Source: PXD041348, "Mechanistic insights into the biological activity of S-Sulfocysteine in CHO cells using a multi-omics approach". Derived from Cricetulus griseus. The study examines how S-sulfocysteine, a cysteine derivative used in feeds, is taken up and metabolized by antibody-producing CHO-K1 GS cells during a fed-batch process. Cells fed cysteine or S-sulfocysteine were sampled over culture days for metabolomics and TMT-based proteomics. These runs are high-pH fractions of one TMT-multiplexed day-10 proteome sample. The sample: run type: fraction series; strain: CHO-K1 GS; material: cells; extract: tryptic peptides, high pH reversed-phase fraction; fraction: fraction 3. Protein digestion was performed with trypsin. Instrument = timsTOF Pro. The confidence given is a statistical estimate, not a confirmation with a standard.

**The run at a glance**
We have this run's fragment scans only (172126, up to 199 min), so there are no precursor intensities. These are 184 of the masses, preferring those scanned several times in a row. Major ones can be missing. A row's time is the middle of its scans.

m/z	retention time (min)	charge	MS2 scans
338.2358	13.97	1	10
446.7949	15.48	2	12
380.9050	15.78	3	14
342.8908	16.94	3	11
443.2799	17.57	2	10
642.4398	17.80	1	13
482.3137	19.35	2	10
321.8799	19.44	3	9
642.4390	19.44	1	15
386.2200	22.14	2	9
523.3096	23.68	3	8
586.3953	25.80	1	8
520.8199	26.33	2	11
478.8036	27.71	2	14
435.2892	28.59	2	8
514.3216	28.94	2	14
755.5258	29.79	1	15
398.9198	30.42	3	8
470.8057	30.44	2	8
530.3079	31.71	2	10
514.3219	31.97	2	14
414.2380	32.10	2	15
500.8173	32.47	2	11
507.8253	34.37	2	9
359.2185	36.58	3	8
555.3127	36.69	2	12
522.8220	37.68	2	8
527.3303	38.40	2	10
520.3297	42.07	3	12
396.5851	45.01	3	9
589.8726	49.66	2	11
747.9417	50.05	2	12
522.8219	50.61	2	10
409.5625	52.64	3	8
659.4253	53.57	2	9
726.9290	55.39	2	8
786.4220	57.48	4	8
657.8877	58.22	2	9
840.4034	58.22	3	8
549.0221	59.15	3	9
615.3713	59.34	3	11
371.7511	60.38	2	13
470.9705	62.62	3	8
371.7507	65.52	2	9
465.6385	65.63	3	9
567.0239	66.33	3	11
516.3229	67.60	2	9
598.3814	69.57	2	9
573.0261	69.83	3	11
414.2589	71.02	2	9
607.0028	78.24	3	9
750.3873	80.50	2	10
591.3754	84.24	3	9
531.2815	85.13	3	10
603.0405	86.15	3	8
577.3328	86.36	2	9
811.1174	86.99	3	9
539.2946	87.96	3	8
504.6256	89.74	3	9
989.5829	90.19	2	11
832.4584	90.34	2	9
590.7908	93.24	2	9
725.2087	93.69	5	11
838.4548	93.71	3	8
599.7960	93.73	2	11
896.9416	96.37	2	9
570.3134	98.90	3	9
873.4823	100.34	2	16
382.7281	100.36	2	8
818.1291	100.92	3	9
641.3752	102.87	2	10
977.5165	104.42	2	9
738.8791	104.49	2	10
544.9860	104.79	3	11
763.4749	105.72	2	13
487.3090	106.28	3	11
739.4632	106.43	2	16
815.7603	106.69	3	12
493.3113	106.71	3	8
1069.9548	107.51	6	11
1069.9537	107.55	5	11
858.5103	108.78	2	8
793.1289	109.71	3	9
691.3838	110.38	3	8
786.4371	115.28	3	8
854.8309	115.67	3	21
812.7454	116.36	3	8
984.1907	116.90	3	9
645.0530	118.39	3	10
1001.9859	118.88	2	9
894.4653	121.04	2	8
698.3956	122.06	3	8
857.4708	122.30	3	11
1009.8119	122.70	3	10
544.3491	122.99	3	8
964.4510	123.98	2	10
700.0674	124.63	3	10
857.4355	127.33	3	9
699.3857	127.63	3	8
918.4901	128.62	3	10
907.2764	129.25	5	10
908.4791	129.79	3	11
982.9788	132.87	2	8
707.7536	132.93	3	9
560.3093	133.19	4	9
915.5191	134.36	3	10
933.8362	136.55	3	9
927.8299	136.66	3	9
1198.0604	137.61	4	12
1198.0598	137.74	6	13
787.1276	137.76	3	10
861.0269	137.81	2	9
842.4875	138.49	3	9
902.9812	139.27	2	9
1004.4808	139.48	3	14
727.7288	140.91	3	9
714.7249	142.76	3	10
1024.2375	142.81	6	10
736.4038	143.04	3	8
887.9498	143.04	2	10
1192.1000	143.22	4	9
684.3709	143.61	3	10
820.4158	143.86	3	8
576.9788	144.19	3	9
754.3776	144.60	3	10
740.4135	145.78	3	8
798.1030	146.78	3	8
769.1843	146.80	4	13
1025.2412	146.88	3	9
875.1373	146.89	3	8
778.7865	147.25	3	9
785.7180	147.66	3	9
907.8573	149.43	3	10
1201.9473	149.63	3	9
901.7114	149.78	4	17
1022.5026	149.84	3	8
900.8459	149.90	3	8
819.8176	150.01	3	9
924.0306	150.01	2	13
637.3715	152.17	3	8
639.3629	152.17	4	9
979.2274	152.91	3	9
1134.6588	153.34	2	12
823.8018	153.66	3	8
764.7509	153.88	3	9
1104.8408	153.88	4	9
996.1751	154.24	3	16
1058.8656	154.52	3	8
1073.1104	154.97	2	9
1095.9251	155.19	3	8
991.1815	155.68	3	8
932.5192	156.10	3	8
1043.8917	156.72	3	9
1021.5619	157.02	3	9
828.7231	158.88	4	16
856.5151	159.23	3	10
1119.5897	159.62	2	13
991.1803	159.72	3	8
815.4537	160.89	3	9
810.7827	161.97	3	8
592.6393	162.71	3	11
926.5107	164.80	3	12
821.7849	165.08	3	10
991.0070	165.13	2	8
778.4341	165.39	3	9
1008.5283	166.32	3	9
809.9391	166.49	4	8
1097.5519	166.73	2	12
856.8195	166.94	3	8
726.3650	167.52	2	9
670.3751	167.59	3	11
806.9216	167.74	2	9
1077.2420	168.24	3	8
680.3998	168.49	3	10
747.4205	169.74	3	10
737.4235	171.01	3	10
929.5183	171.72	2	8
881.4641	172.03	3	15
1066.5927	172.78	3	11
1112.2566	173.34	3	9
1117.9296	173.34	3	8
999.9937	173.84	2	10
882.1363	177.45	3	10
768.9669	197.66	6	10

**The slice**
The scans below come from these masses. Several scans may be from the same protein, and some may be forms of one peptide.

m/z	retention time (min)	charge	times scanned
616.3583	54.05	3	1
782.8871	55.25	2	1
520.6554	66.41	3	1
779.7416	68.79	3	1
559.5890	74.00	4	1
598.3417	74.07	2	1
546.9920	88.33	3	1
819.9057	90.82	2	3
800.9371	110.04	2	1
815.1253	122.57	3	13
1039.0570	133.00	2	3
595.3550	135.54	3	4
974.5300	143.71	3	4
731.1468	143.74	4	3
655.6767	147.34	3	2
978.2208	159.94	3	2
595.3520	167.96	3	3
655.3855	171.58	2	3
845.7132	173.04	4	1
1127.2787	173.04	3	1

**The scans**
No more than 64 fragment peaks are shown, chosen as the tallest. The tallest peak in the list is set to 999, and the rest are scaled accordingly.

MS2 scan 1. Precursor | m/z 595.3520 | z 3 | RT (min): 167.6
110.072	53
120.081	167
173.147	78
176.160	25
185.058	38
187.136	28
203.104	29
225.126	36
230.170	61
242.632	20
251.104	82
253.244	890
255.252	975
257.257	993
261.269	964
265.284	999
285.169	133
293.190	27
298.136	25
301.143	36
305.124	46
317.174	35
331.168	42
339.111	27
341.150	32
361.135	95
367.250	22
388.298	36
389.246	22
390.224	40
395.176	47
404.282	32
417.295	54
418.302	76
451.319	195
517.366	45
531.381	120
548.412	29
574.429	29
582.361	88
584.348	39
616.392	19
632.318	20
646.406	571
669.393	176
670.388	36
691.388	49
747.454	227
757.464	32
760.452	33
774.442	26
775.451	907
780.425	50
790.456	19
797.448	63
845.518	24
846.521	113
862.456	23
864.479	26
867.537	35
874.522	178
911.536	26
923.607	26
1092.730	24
Peptide call: [TMTpro]-LLDEVIQSMK[TMTpro]
Probability correct: 0.99
Close rivals: none
Matched peaks: 390.224 y4-H2O++, 418.302 b1, 451.319 y1, 531.381 b2, 582.361 y2, 646.406 b3, 669.393 y3, 747.454 a4, 775.451 b4, 780.425 y4-NH3, 797.448 y4, 846.521 a5, 874.522 b5

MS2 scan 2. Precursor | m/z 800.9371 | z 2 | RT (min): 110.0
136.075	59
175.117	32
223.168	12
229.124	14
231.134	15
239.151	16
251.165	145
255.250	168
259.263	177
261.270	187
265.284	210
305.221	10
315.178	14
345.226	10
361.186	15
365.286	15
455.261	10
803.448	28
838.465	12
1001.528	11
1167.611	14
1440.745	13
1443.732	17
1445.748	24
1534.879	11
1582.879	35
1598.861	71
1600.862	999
Peptide call: [TMTpro]-EFSGLYQPLSR
Probability correct: 0.90
Close rivals: none
Matched peaks: 136.075 imm. Y, 175.117 y1, 455.261 y4-NH3, 838.465 b5, 1001.528 b6, 1167.611 y10, 1600.862 prec

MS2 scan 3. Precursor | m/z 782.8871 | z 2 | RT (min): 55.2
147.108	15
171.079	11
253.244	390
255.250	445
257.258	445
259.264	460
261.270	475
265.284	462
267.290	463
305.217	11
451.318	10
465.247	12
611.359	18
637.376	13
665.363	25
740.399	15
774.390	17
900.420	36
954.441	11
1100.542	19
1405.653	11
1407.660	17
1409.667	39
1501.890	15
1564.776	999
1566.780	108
Peptide call: [TMTpro]-C[Carbamidomethyl]TVC[Carbamidomethyl]EC[Carbamidomethyl]K[TMTpro]
Probability correct: 0.90
Close rivals: none
Matched peaks: 305.217 intact tag, 451.318 y1, 465.247 b1, 611.359 y2, 637.376 a3, 665.363 b3, 740.399 y3, 774.390 prec-NH3++, 900.420 y4, 954.441 b5, 1100.542 y6, 1564.776 prec

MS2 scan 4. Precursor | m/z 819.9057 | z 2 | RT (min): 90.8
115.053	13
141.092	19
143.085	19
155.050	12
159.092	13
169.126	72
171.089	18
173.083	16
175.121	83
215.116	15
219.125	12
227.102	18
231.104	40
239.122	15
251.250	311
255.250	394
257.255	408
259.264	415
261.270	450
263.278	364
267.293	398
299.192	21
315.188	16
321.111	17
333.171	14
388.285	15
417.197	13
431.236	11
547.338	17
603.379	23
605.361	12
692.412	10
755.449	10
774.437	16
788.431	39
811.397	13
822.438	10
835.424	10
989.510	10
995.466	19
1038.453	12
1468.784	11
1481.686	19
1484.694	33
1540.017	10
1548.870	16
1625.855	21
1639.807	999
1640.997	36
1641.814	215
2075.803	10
Peptide call: [TMTpro]-LEGAC[Carbamidomethyl]C[Carbamidomethyl]PVC[Carbamidomethyl]LR
Probability correct: 0.90
Close rivals: none
Matched peaks: 175.121 y1, 547.338 b2, 811.397 prec-NH3++, 835.424 b5, 995.466 b6

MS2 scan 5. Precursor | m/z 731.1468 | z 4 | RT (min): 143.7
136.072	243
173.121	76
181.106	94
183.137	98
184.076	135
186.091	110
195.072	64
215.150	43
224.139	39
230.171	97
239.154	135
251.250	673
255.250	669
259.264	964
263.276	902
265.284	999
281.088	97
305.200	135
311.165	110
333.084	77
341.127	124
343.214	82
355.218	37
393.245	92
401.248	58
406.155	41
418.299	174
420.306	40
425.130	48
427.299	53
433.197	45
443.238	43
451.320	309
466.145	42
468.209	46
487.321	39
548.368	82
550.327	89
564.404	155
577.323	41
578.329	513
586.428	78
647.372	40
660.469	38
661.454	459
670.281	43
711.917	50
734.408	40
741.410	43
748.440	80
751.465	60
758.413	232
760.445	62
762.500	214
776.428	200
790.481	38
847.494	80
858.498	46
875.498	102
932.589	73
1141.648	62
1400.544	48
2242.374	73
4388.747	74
Peptide call: [TMTpro]-LC[Carbamidomethyl]PTVQLEDIC[Carbamidomethyl]NNQGLTPLK[TMTpro]
Probability correct: 0.90
Close rivals: none
Matched peaks: 418.299 b1, 451.320 y1, 564.404 y2, 578.329 b2, 661.454 y3, 748.440 a4, 758.413 b4-H2O, 762.500 y4, 776.428 b4, 875.498 b5

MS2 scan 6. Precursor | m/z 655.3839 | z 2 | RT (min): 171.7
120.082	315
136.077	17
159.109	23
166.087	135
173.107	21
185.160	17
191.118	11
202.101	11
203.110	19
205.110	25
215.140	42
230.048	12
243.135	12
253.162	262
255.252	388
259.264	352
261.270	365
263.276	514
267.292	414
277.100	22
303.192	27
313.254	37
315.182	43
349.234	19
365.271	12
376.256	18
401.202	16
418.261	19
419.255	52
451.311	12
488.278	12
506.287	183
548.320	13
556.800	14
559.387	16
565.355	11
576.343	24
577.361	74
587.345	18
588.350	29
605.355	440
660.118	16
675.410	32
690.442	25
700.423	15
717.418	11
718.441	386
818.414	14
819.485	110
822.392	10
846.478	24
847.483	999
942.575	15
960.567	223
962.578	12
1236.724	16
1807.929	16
Peptide call: [TMTpro]-NSVLEIIAF
Probability correct: 0.99
Close rivals: none
Matched peaks: 120.082 imm. F, 166.087 y1, 215.140 internal LE-CO, 243.135 internal LE, 419.255 b1, 488.278 b2-H2O, 506.287 b2, 577.361 a3, 587.345 b3-H2O, 605.355 b3, 690.442 a4, 700.423 b4-H2O, 718.441 b4, 819.485 a5, 847.483 b5, 960.567 b6

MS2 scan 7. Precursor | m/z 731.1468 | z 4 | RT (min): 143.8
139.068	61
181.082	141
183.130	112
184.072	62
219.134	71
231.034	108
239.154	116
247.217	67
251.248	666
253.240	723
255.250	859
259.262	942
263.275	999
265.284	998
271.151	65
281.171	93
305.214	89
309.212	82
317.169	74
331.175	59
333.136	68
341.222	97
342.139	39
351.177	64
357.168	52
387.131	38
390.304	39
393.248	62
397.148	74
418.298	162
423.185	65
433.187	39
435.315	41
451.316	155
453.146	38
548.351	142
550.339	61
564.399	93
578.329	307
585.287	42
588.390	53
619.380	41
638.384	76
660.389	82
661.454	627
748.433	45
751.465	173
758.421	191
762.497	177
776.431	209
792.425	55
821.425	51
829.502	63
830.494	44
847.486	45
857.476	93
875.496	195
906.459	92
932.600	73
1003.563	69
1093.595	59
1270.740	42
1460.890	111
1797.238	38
Same precursor as scan 5 and at about the same time. Recurring here: that scan's b1, b2, b4, b5, y1, y2, y3 and y4.
Peptide call: [TMTpro]-LC[Carbamidomethyl]PTVQLEDIC[Carbamidomethyl]NNQGLTPLK[TMTpro]
Probability correct: 0.99
Close rivals: none
Matched peaks: 305.214 intact tag, 390.304 a1, 418.298 b1, 451.316 y1, 550.339 a2, 564.399 y2, 578.329 b2, 661.454 y3, 748.433 a4, 758.421 b4-H2O, 762.497 y4, 776.431 b4, 857.476 b5-H2O, 875.496 b5, 932.600 y6, 1003.563 b6, 1270.740 y9-H2O

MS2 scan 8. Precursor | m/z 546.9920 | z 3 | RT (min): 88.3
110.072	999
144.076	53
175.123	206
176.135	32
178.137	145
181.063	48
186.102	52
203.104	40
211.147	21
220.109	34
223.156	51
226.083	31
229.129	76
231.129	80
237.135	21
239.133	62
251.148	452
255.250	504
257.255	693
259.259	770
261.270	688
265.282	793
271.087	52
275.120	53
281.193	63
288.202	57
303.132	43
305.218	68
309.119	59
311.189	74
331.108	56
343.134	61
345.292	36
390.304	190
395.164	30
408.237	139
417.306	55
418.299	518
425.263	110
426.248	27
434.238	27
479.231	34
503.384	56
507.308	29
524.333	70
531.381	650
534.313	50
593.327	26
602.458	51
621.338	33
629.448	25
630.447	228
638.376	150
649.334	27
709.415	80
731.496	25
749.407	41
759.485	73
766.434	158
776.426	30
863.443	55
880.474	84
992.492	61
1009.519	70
Peptide call: [TMTpro]-LLVENGANVHIR
Probability correct: 0.99
Close rivals: none
Matched peaks: 110.072 imm. H, 237.135 internal VH, 288.202 y2, 390.304 a1, 408.237 y3-NH3, 418.299 b1, 425.263 y3, 503.384 a2, 507.308 y4-NH3, 524.333 y4, 531.381 b2, 602.458 a3, 621.338 y5-NH3, 630.447 b3, 638.376 y5, 709.415 y6, 731.496 a4, 749.407 y7-NH3, 759.485 b4, 766.434 y7, 863.443 y8-NH3, 880.474 y8, 992.492 y9-NH3, 1009.519 y9

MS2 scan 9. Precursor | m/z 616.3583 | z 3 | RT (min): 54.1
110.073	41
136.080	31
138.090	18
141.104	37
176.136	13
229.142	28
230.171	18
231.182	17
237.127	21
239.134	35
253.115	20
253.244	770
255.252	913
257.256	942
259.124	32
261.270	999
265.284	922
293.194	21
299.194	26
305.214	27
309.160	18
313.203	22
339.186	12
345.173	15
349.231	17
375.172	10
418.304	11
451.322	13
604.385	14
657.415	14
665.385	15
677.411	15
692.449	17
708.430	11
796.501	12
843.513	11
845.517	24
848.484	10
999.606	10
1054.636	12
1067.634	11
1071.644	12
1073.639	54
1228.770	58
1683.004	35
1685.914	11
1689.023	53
Peptide call: unknown

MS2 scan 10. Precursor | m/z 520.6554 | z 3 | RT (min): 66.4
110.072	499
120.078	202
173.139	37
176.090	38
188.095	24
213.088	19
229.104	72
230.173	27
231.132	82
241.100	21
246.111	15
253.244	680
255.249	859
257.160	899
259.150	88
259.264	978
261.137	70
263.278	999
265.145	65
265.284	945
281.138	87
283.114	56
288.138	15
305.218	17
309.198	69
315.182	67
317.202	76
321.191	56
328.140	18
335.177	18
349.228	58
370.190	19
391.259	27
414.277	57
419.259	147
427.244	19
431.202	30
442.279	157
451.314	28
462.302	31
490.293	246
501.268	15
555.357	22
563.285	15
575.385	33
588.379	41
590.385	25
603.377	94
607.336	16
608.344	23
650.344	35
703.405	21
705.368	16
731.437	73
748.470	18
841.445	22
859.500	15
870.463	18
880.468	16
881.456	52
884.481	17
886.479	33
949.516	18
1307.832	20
Peptide call: [TMTpro]-NAIQQIHK[TMTpro]
Probability correct: 0.90
Close rivals: none
Matched peaks: 110.072 imm. H, 391.259 a1, 419.259 b1, 451.314 y1, 462.302 a2, 490.293 b2, 575.385 a3, 588.379 y2, 603.377 b3, 731.437 b4, 859.500 b5

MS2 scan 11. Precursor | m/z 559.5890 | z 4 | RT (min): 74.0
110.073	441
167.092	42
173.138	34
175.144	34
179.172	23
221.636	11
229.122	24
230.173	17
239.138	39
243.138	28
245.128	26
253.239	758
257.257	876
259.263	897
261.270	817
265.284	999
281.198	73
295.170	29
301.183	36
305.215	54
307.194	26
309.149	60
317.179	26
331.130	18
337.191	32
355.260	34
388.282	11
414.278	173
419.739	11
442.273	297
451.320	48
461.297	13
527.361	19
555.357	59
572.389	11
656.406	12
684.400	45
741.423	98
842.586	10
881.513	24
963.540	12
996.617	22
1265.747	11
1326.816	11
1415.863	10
Peptide call: [TMTpro]-HLEGPATNDLK[TMTpro]K[TMTpro]
Probability correct: 0.99
Close rivals: none
Matched peaks: 110.073 imm. H, 305.215 intact tag, 414.278 a1, 419.739 b5++, 442.273 b1, 451.320 y1, 527.361 a2, 555.357 b2, 656.406 a3, 684.400 b3, 741.423 b4, 1326.816 y6

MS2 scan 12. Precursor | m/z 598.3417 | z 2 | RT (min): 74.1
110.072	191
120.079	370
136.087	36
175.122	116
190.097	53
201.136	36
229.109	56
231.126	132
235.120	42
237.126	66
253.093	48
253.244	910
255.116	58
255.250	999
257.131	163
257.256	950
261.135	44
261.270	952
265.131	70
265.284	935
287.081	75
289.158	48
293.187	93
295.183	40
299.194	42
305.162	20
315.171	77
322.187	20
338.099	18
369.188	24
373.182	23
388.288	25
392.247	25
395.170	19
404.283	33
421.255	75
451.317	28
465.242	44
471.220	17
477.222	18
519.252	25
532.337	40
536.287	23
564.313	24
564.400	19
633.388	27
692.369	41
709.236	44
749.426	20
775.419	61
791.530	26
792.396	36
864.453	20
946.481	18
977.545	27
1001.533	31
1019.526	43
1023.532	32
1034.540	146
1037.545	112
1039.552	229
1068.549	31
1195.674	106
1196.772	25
Peptide call: [TMTpro]-VQQDVFR
Probability correct: 0.90
Close rivals: none
Matched peaks: 120.079 imm. F, 175.122 y1, 305.162 y2-NH3, 322.187 y2, 404.283 b1, 421.255 y3, 519.252 y4-NH3, 532.337 b2, 536.287 y4, 775.419 b4, 792.396 y6, 1195.674 prec

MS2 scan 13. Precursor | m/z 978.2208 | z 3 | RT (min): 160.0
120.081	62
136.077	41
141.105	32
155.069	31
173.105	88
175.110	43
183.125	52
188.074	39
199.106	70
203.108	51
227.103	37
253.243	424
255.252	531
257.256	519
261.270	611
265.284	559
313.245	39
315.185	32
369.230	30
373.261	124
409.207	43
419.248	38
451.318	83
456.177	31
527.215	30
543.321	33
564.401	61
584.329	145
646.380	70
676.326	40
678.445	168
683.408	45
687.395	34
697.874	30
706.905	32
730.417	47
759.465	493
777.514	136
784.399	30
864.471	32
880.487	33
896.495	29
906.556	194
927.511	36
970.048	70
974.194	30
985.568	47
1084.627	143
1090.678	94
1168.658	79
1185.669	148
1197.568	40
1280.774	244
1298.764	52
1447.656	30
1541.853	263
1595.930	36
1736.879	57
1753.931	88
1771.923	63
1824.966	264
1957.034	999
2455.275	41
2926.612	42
Peptide call: [TMTpro]-NVQLPEVTINEETALAEVNLK[TMTpro]
Probability correct: 0.99
Close rivals: none
Matched peaks: 451.318 y1, 564.401 y2, 646.380 b3, 678.445 y3, 687.395 y10-H2O++, 759.465 b4, 777.514 y4, 906.556 y5, 985.568 b6, 1084.627 b7, 1090.678 y7, 1168.658 b8-NH3, 1185.669 b8, 1298.764 b9, 1541.853 b11, 1753.931 b13-H2O, 1771.923 b13, 1824.966 b14-H2O

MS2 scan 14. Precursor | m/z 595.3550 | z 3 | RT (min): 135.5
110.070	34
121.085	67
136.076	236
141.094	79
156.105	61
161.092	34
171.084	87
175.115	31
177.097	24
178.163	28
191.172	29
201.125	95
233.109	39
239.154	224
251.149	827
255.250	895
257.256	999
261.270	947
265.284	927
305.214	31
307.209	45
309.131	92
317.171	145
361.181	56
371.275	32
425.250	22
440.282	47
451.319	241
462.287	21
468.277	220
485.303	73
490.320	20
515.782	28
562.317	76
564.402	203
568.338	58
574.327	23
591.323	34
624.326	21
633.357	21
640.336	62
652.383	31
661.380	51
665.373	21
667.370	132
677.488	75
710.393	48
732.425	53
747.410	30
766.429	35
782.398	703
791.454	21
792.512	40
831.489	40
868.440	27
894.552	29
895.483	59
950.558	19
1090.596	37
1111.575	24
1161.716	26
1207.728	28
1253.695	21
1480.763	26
Peptide call: [TMTpro]-LGNTTVIC[Carbamidomethyl]GIK[TMTpro]
Probability correct: 0.55
Close rivals: none
Matched peaks: 305.214 intact tag, 451.319 y1, 564.402 y2, 791.454 b5, 894.552 y5

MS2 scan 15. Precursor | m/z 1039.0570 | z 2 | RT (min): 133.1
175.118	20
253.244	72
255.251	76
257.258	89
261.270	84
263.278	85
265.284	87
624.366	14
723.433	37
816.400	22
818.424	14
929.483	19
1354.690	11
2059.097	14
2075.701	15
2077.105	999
Peptide call: [TMTpro]-GYVVPNVDLPPLC[Carbamidomethyl]SSR
Probability correct: 0.90
Close rivals: none
Matched peaks: 175.118 y1, 624.366 b3, 723.433 b4, 816.400 y7, 929.483 y8, 2077.105 prec

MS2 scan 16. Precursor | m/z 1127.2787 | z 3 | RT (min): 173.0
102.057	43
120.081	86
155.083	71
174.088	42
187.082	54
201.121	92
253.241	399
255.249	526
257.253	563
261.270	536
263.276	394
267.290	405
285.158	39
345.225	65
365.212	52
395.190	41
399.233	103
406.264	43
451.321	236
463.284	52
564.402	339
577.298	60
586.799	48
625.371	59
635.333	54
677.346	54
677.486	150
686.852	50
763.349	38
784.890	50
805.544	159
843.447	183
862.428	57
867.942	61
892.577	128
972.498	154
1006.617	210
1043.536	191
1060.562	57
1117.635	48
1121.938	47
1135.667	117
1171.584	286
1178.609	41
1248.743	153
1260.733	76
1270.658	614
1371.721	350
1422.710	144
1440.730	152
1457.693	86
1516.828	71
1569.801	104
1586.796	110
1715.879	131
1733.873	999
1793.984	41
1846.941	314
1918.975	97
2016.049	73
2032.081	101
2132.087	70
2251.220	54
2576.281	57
Peptide call: [TMTpro]-TGPPGEEAQVTSQFIADVLENSQIIK[TMTpro]
Probability correct: 0.99
Close rivals: none
Matched peaks: 120.081 imm. F, 155.083 internal GP, 201.121 internal VT, 406.264 b1, 451.321 y1, 463.284 b2, 564.402 y2, 677.486 y3, 805.544 y4, 843.447 b6, 892.577 y5, 972.498 b7, 1006.617 y6, 1043.536 b8, 1117.635 y7-H2O, 1135.667 y7, 1171.584 b9, 1248.743 y8, 1270.658 b10, 1371.721 b11, 1440.730 b12-H2O, 1516.828 y11-NH3, 1569.801 b13-NH3, 1586.796 b13, 1715.879 b14-H2O, 1733.873 b14, 1846.941 b15, 2132.087 b18

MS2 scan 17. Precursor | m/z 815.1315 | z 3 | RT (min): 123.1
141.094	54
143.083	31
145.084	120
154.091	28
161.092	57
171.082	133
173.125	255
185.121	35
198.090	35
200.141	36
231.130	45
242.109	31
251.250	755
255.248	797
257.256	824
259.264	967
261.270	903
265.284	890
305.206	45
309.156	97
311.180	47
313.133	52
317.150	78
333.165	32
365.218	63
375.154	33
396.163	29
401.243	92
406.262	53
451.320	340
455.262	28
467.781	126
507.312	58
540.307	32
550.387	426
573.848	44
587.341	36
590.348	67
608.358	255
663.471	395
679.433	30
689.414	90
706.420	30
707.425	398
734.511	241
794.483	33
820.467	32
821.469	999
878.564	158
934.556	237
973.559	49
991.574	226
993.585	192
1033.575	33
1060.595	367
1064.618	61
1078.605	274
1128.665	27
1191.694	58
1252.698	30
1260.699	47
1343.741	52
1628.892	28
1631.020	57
Peptide call: [TMTpro]-TTTVNIGSISTADGSALVK[TMTpro]
Probability correct: 0.99
Close rivals: none
Matched peaks: 375.154 internal STAD, 406.262 b1, 451.320 y1, 507.312 b2, 550.387 y2, 590.348 b3-H2O, 608.358 b3, 663.471 y3, 679.433 a4, 689.414 b4-H2O, 707.425 b4, 734.511 y4, 821.469 b5, 878.564 y6, 934.556 b6, 973.559 b7-H2O, 991.574 b7, 993.585 y7, 1060.595 b8-H2O, 1064.618 y8, 1078.605 b8, 1191.694 b9, 1252.698 y10, 1260.699 b10-H2O

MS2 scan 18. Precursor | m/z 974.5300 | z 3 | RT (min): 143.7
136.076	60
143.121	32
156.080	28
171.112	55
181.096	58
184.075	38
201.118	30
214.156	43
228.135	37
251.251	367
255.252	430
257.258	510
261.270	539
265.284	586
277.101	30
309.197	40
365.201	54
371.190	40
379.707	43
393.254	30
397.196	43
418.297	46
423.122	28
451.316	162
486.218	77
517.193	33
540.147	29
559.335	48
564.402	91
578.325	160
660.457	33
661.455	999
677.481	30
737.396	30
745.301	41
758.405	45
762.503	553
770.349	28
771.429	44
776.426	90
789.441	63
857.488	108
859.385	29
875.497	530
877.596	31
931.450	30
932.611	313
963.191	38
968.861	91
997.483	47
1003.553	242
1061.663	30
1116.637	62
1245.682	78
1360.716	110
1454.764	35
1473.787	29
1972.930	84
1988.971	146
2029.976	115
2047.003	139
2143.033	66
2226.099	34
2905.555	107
Same neutral mass as scan 5, at another charge and at about the same time. Shared peaks include that scan's b1, b2, b4, b5, y1, y2, y3 and y4.
Peptide call: [TMTpro]-LC[Carbamidomethyl]PTVQLEDIC[Carbamidomethyl]NNQGLTPLK[TMTpro]
Probability correct: 0.99
Close rivals: none
Matched peaks: 171.112 internal GL, 228.135 internal VQ, 371.190 internal QLE, 418.297 b1, 451.316 y1, 486.218 internal QLED, 564.402 y2, 578.325 b2, 661.455 y3, 762.503 y4, 776.426 b4, 857.488 b5-H2O, 875.497 b5, 932.611 y6, 968.861 prec-NH3+++, 1003.553 b6, 1116.637 b7, 1245.682 b8, 1360.716 b9, 1473.787 b10, 1972.930 b14-NH3, 2029.976 b15-NH3, 2047.003 b15, 2143.033 b16-NH3

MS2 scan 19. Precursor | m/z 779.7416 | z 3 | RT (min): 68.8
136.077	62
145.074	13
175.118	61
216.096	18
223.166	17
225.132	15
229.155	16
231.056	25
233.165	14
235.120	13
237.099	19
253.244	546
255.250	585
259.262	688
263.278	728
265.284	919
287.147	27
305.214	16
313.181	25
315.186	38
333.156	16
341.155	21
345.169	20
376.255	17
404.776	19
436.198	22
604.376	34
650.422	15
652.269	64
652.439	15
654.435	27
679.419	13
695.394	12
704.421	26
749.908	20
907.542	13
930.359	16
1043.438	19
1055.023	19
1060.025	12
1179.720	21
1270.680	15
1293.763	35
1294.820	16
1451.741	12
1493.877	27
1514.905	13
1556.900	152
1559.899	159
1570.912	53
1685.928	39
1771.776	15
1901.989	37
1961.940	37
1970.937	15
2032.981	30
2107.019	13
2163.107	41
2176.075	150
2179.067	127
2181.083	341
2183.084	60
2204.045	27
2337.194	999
Peptide call: [TMTpro]-AK[TMTpro]PSSGASLYDTDC[Carbamidomethyl]TR
Probability correct: 0.80
Close rivals: none
Matched peaks: 136.077 imm. Y, 175.118 y1, 305.214 intact tag, 376.255 b1, 404.776 b2++, 436.198 y3, 604.376 b7++, 652.269 y5, 704.421 b9++, 930.359 y7, 1043.438 y8, 1570.912 b10, 1685.928 b11, 1901.989 b13, 1961.940 y15, 2163.107 b15, 2337.194 prec

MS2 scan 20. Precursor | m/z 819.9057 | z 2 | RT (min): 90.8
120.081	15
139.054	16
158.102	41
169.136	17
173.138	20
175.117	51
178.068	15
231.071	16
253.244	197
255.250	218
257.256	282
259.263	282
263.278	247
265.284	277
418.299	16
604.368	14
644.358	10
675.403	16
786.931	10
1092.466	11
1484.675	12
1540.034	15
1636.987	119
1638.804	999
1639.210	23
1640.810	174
Peptide call: [TMTpro]-LEGAC[Carbamidomethyl]C[Carbamidomethyl]PVC[Carbamidomethyl]LR
Probability correct: 0.90
Close rivals: none
Matched peaks: 175.117 y1, 418.299 b1, 604.368 b3, 644.358 y5, 675.403 b4, 1092.466 y9, 1638.804 prec

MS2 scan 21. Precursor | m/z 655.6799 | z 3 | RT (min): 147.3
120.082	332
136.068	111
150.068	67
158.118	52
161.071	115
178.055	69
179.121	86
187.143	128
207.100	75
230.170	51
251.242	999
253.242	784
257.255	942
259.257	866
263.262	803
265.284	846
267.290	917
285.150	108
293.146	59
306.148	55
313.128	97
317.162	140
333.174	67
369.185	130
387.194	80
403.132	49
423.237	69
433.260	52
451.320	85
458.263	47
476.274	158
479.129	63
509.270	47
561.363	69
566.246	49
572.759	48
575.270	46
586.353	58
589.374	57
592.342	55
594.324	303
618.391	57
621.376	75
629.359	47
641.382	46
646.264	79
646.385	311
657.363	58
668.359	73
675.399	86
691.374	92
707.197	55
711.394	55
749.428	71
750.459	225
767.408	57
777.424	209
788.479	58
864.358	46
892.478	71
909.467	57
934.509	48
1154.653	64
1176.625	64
Peptide call: no confident match

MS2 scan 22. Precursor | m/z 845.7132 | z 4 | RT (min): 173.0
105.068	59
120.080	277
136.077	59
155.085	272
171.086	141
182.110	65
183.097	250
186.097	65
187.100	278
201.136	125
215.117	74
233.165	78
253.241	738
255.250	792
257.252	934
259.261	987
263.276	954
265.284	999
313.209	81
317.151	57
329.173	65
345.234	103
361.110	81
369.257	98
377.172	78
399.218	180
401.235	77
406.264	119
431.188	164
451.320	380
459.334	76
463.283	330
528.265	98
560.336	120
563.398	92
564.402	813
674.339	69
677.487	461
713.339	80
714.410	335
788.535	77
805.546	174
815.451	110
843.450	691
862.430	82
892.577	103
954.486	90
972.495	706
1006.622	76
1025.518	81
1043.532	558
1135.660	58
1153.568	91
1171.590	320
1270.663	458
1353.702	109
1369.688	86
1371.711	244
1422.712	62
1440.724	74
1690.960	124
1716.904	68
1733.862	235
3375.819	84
The same neutral mass as scan 16, at another charge and at about the same time. Shared peaks include that scan's b14, y1, y2, y3, y4, y5, y6 and y7.
Peptide call: [TMTpro]-TGPPGEEAQVTSQFIADVLENSQIIK[TMTpro]
Probability correct: 0.99
Close rivals: none
Matched peaks: 120.080 imm. F, 406.264 b1, 451.320 y1, 463.283 b2, 560.336 b3, 564.402 y2, 677.487 y3, 714.410 b5, 805.546 y4, 843.450 b6, 892.577 y5, 954.486 b7-H2O, 972.495 b7, 1006.622 y6, 1025.518 b8-H2O, 1043.532 b8, 1135.660 y7, 1171.590 b9, 1270.663 b10, 1353.702 b11-H2O, 1371.711 b11, 1440.724 b12-H2O, 1733.862 b14

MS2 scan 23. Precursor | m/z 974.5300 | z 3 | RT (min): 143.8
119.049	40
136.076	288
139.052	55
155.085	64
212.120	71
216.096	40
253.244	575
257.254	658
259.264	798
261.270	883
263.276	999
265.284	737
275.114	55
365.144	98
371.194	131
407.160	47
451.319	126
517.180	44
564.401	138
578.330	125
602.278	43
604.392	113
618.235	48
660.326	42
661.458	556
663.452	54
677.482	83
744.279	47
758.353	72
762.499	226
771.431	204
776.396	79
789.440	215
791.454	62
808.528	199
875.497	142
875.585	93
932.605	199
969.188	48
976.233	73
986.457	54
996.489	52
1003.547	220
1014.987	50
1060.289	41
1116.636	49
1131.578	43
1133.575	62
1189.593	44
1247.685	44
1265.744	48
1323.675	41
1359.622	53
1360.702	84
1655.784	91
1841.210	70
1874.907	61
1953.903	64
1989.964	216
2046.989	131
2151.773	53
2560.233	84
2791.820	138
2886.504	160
The same precursor as scan 18 and at about the same time. Shared peaks include that scan's b7, b9, b15, y1, y2, y3, y4 and y6.
Peptide call: [TMTpro]-LC[Carbamidomethyl]PTVQLEDIC[Carbamidomethyl]NNQGLTPLK[TMTpro]
Probability correct: 0.99
Close rivals: none
Matched peaks: 371.194 internal QLE, 451.319 y1, 517.180 internal C[Carbamidomethyl]NNQ, 564.401 y2, 578.330 b2, 661.458 y3, 762.499 y4, 875.497 b5, 875.585 y5, 932.605 y6, 1003.547 b6, 1116.636 b7, 1360.702 b9, 1989.964 b14, 2046.989 b15

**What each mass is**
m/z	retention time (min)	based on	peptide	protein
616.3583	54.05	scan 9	unknown	-
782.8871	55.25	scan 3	[TMTpro]-C[Carbamidomethyl]TVC[Carbamidomethyl]EC[Carbamidomethyl]K[TMTpro]	Pxdn
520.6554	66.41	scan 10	[TMTpro]-NAIQQIHK[TMTpro]	Ccdc186
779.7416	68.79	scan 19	[TMTpro]-AK[TMTpro]PSSGASLYDTDC[Carbamidomethyl]TR (uncertain)	Ccdc186, if the peptide is right
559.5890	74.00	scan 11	[TMTpro]-HLEGPATNDLK[TMTpro]K[TMTpro]	Pxdn
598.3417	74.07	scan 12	[TMTpro]-VQQDVFR	Pxdn
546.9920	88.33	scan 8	[TMTpro]-LLVENGANVHIR	Trpv2
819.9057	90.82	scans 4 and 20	[TMTpro]-LEGAC[Carbamidomethyl]C[Carbamidomethyl]PVC[Carbamidomethyl]LR	Pxdn
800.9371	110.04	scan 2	[TMTpro]-EFSGLYQPLSR	Trpv2
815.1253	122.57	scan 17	[TMTpro]-TTTVNIGSISTADGSALVK[TMTpro]	Exosc8
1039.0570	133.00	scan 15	[TMTpro]-GYVVPNVDLPPLC[Carbamidomethyl]SSR	Exosc8
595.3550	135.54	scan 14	[TMTpro]-LGNTTVIC[Carbamidomethyl]GIK[TMTpro] (uncertain)	Exosc8, if the peptide is right
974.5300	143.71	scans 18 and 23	[TMTpro]-LC[Carbamidomethyl]PTVQLEDIC[Carbamidomethyl]NNQGLTPLK[TMTpro]	Trpv2
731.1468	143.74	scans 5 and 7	[TMTpro]-LC[Carbamidomethyl]PTVQLEDIC[Carbamidomethyl]NNQGLTPLK[TMTpro]	Trpv2
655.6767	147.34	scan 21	unknown	-
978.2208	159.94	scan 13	[TMTpro]-NVQLPEVTINEETALAEVNLK[TMTpro]	Exosc8
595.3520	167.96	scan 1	[TMTpro]-LLDEVIQSMK[TMTpro]	Exosc8
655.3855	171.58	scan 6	[TMTpro]-NSVLEIIAF	Trpv2
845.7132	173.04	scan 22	[TMTpro]-TGPPGEEAQVTSQFIADVLENSQIIK[TMTpro]	Exosc8
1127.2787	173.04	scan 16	[TMTpro]-TGPPGEEAQVTSQFIADVLENSQIIK[TMTpro]	Exosc8

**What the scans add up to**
- Scans 1, 13, 15, 16, 17 and 22: 5 peptides of Exosome complex component RRP43 (Exosc8, A0A061IL24). These scans cover residues 34-52, 77-92, 95-120, 162-182 and 265-274 of its 276 residues. Scan 14 may belong here too.
- Scans 2, 5, 6, 7, 8, 18 and 23: 4 peptides of Transient receptor potential cation channel subfamily V member 2 (Trpv2, A0A8C2MCB2). These scans cover residues 177-188, 276-295, 313-323 and 349-357 of its 756 residues.
- Scans 3, 4, 11, 12 and 20: 4 peptides of Peroxidasin (Pxdn, G3HBI1). These scans cover residues 1281-1287, 1372-1383, 1430-1436 and 1458-1468 of its 1475 residues.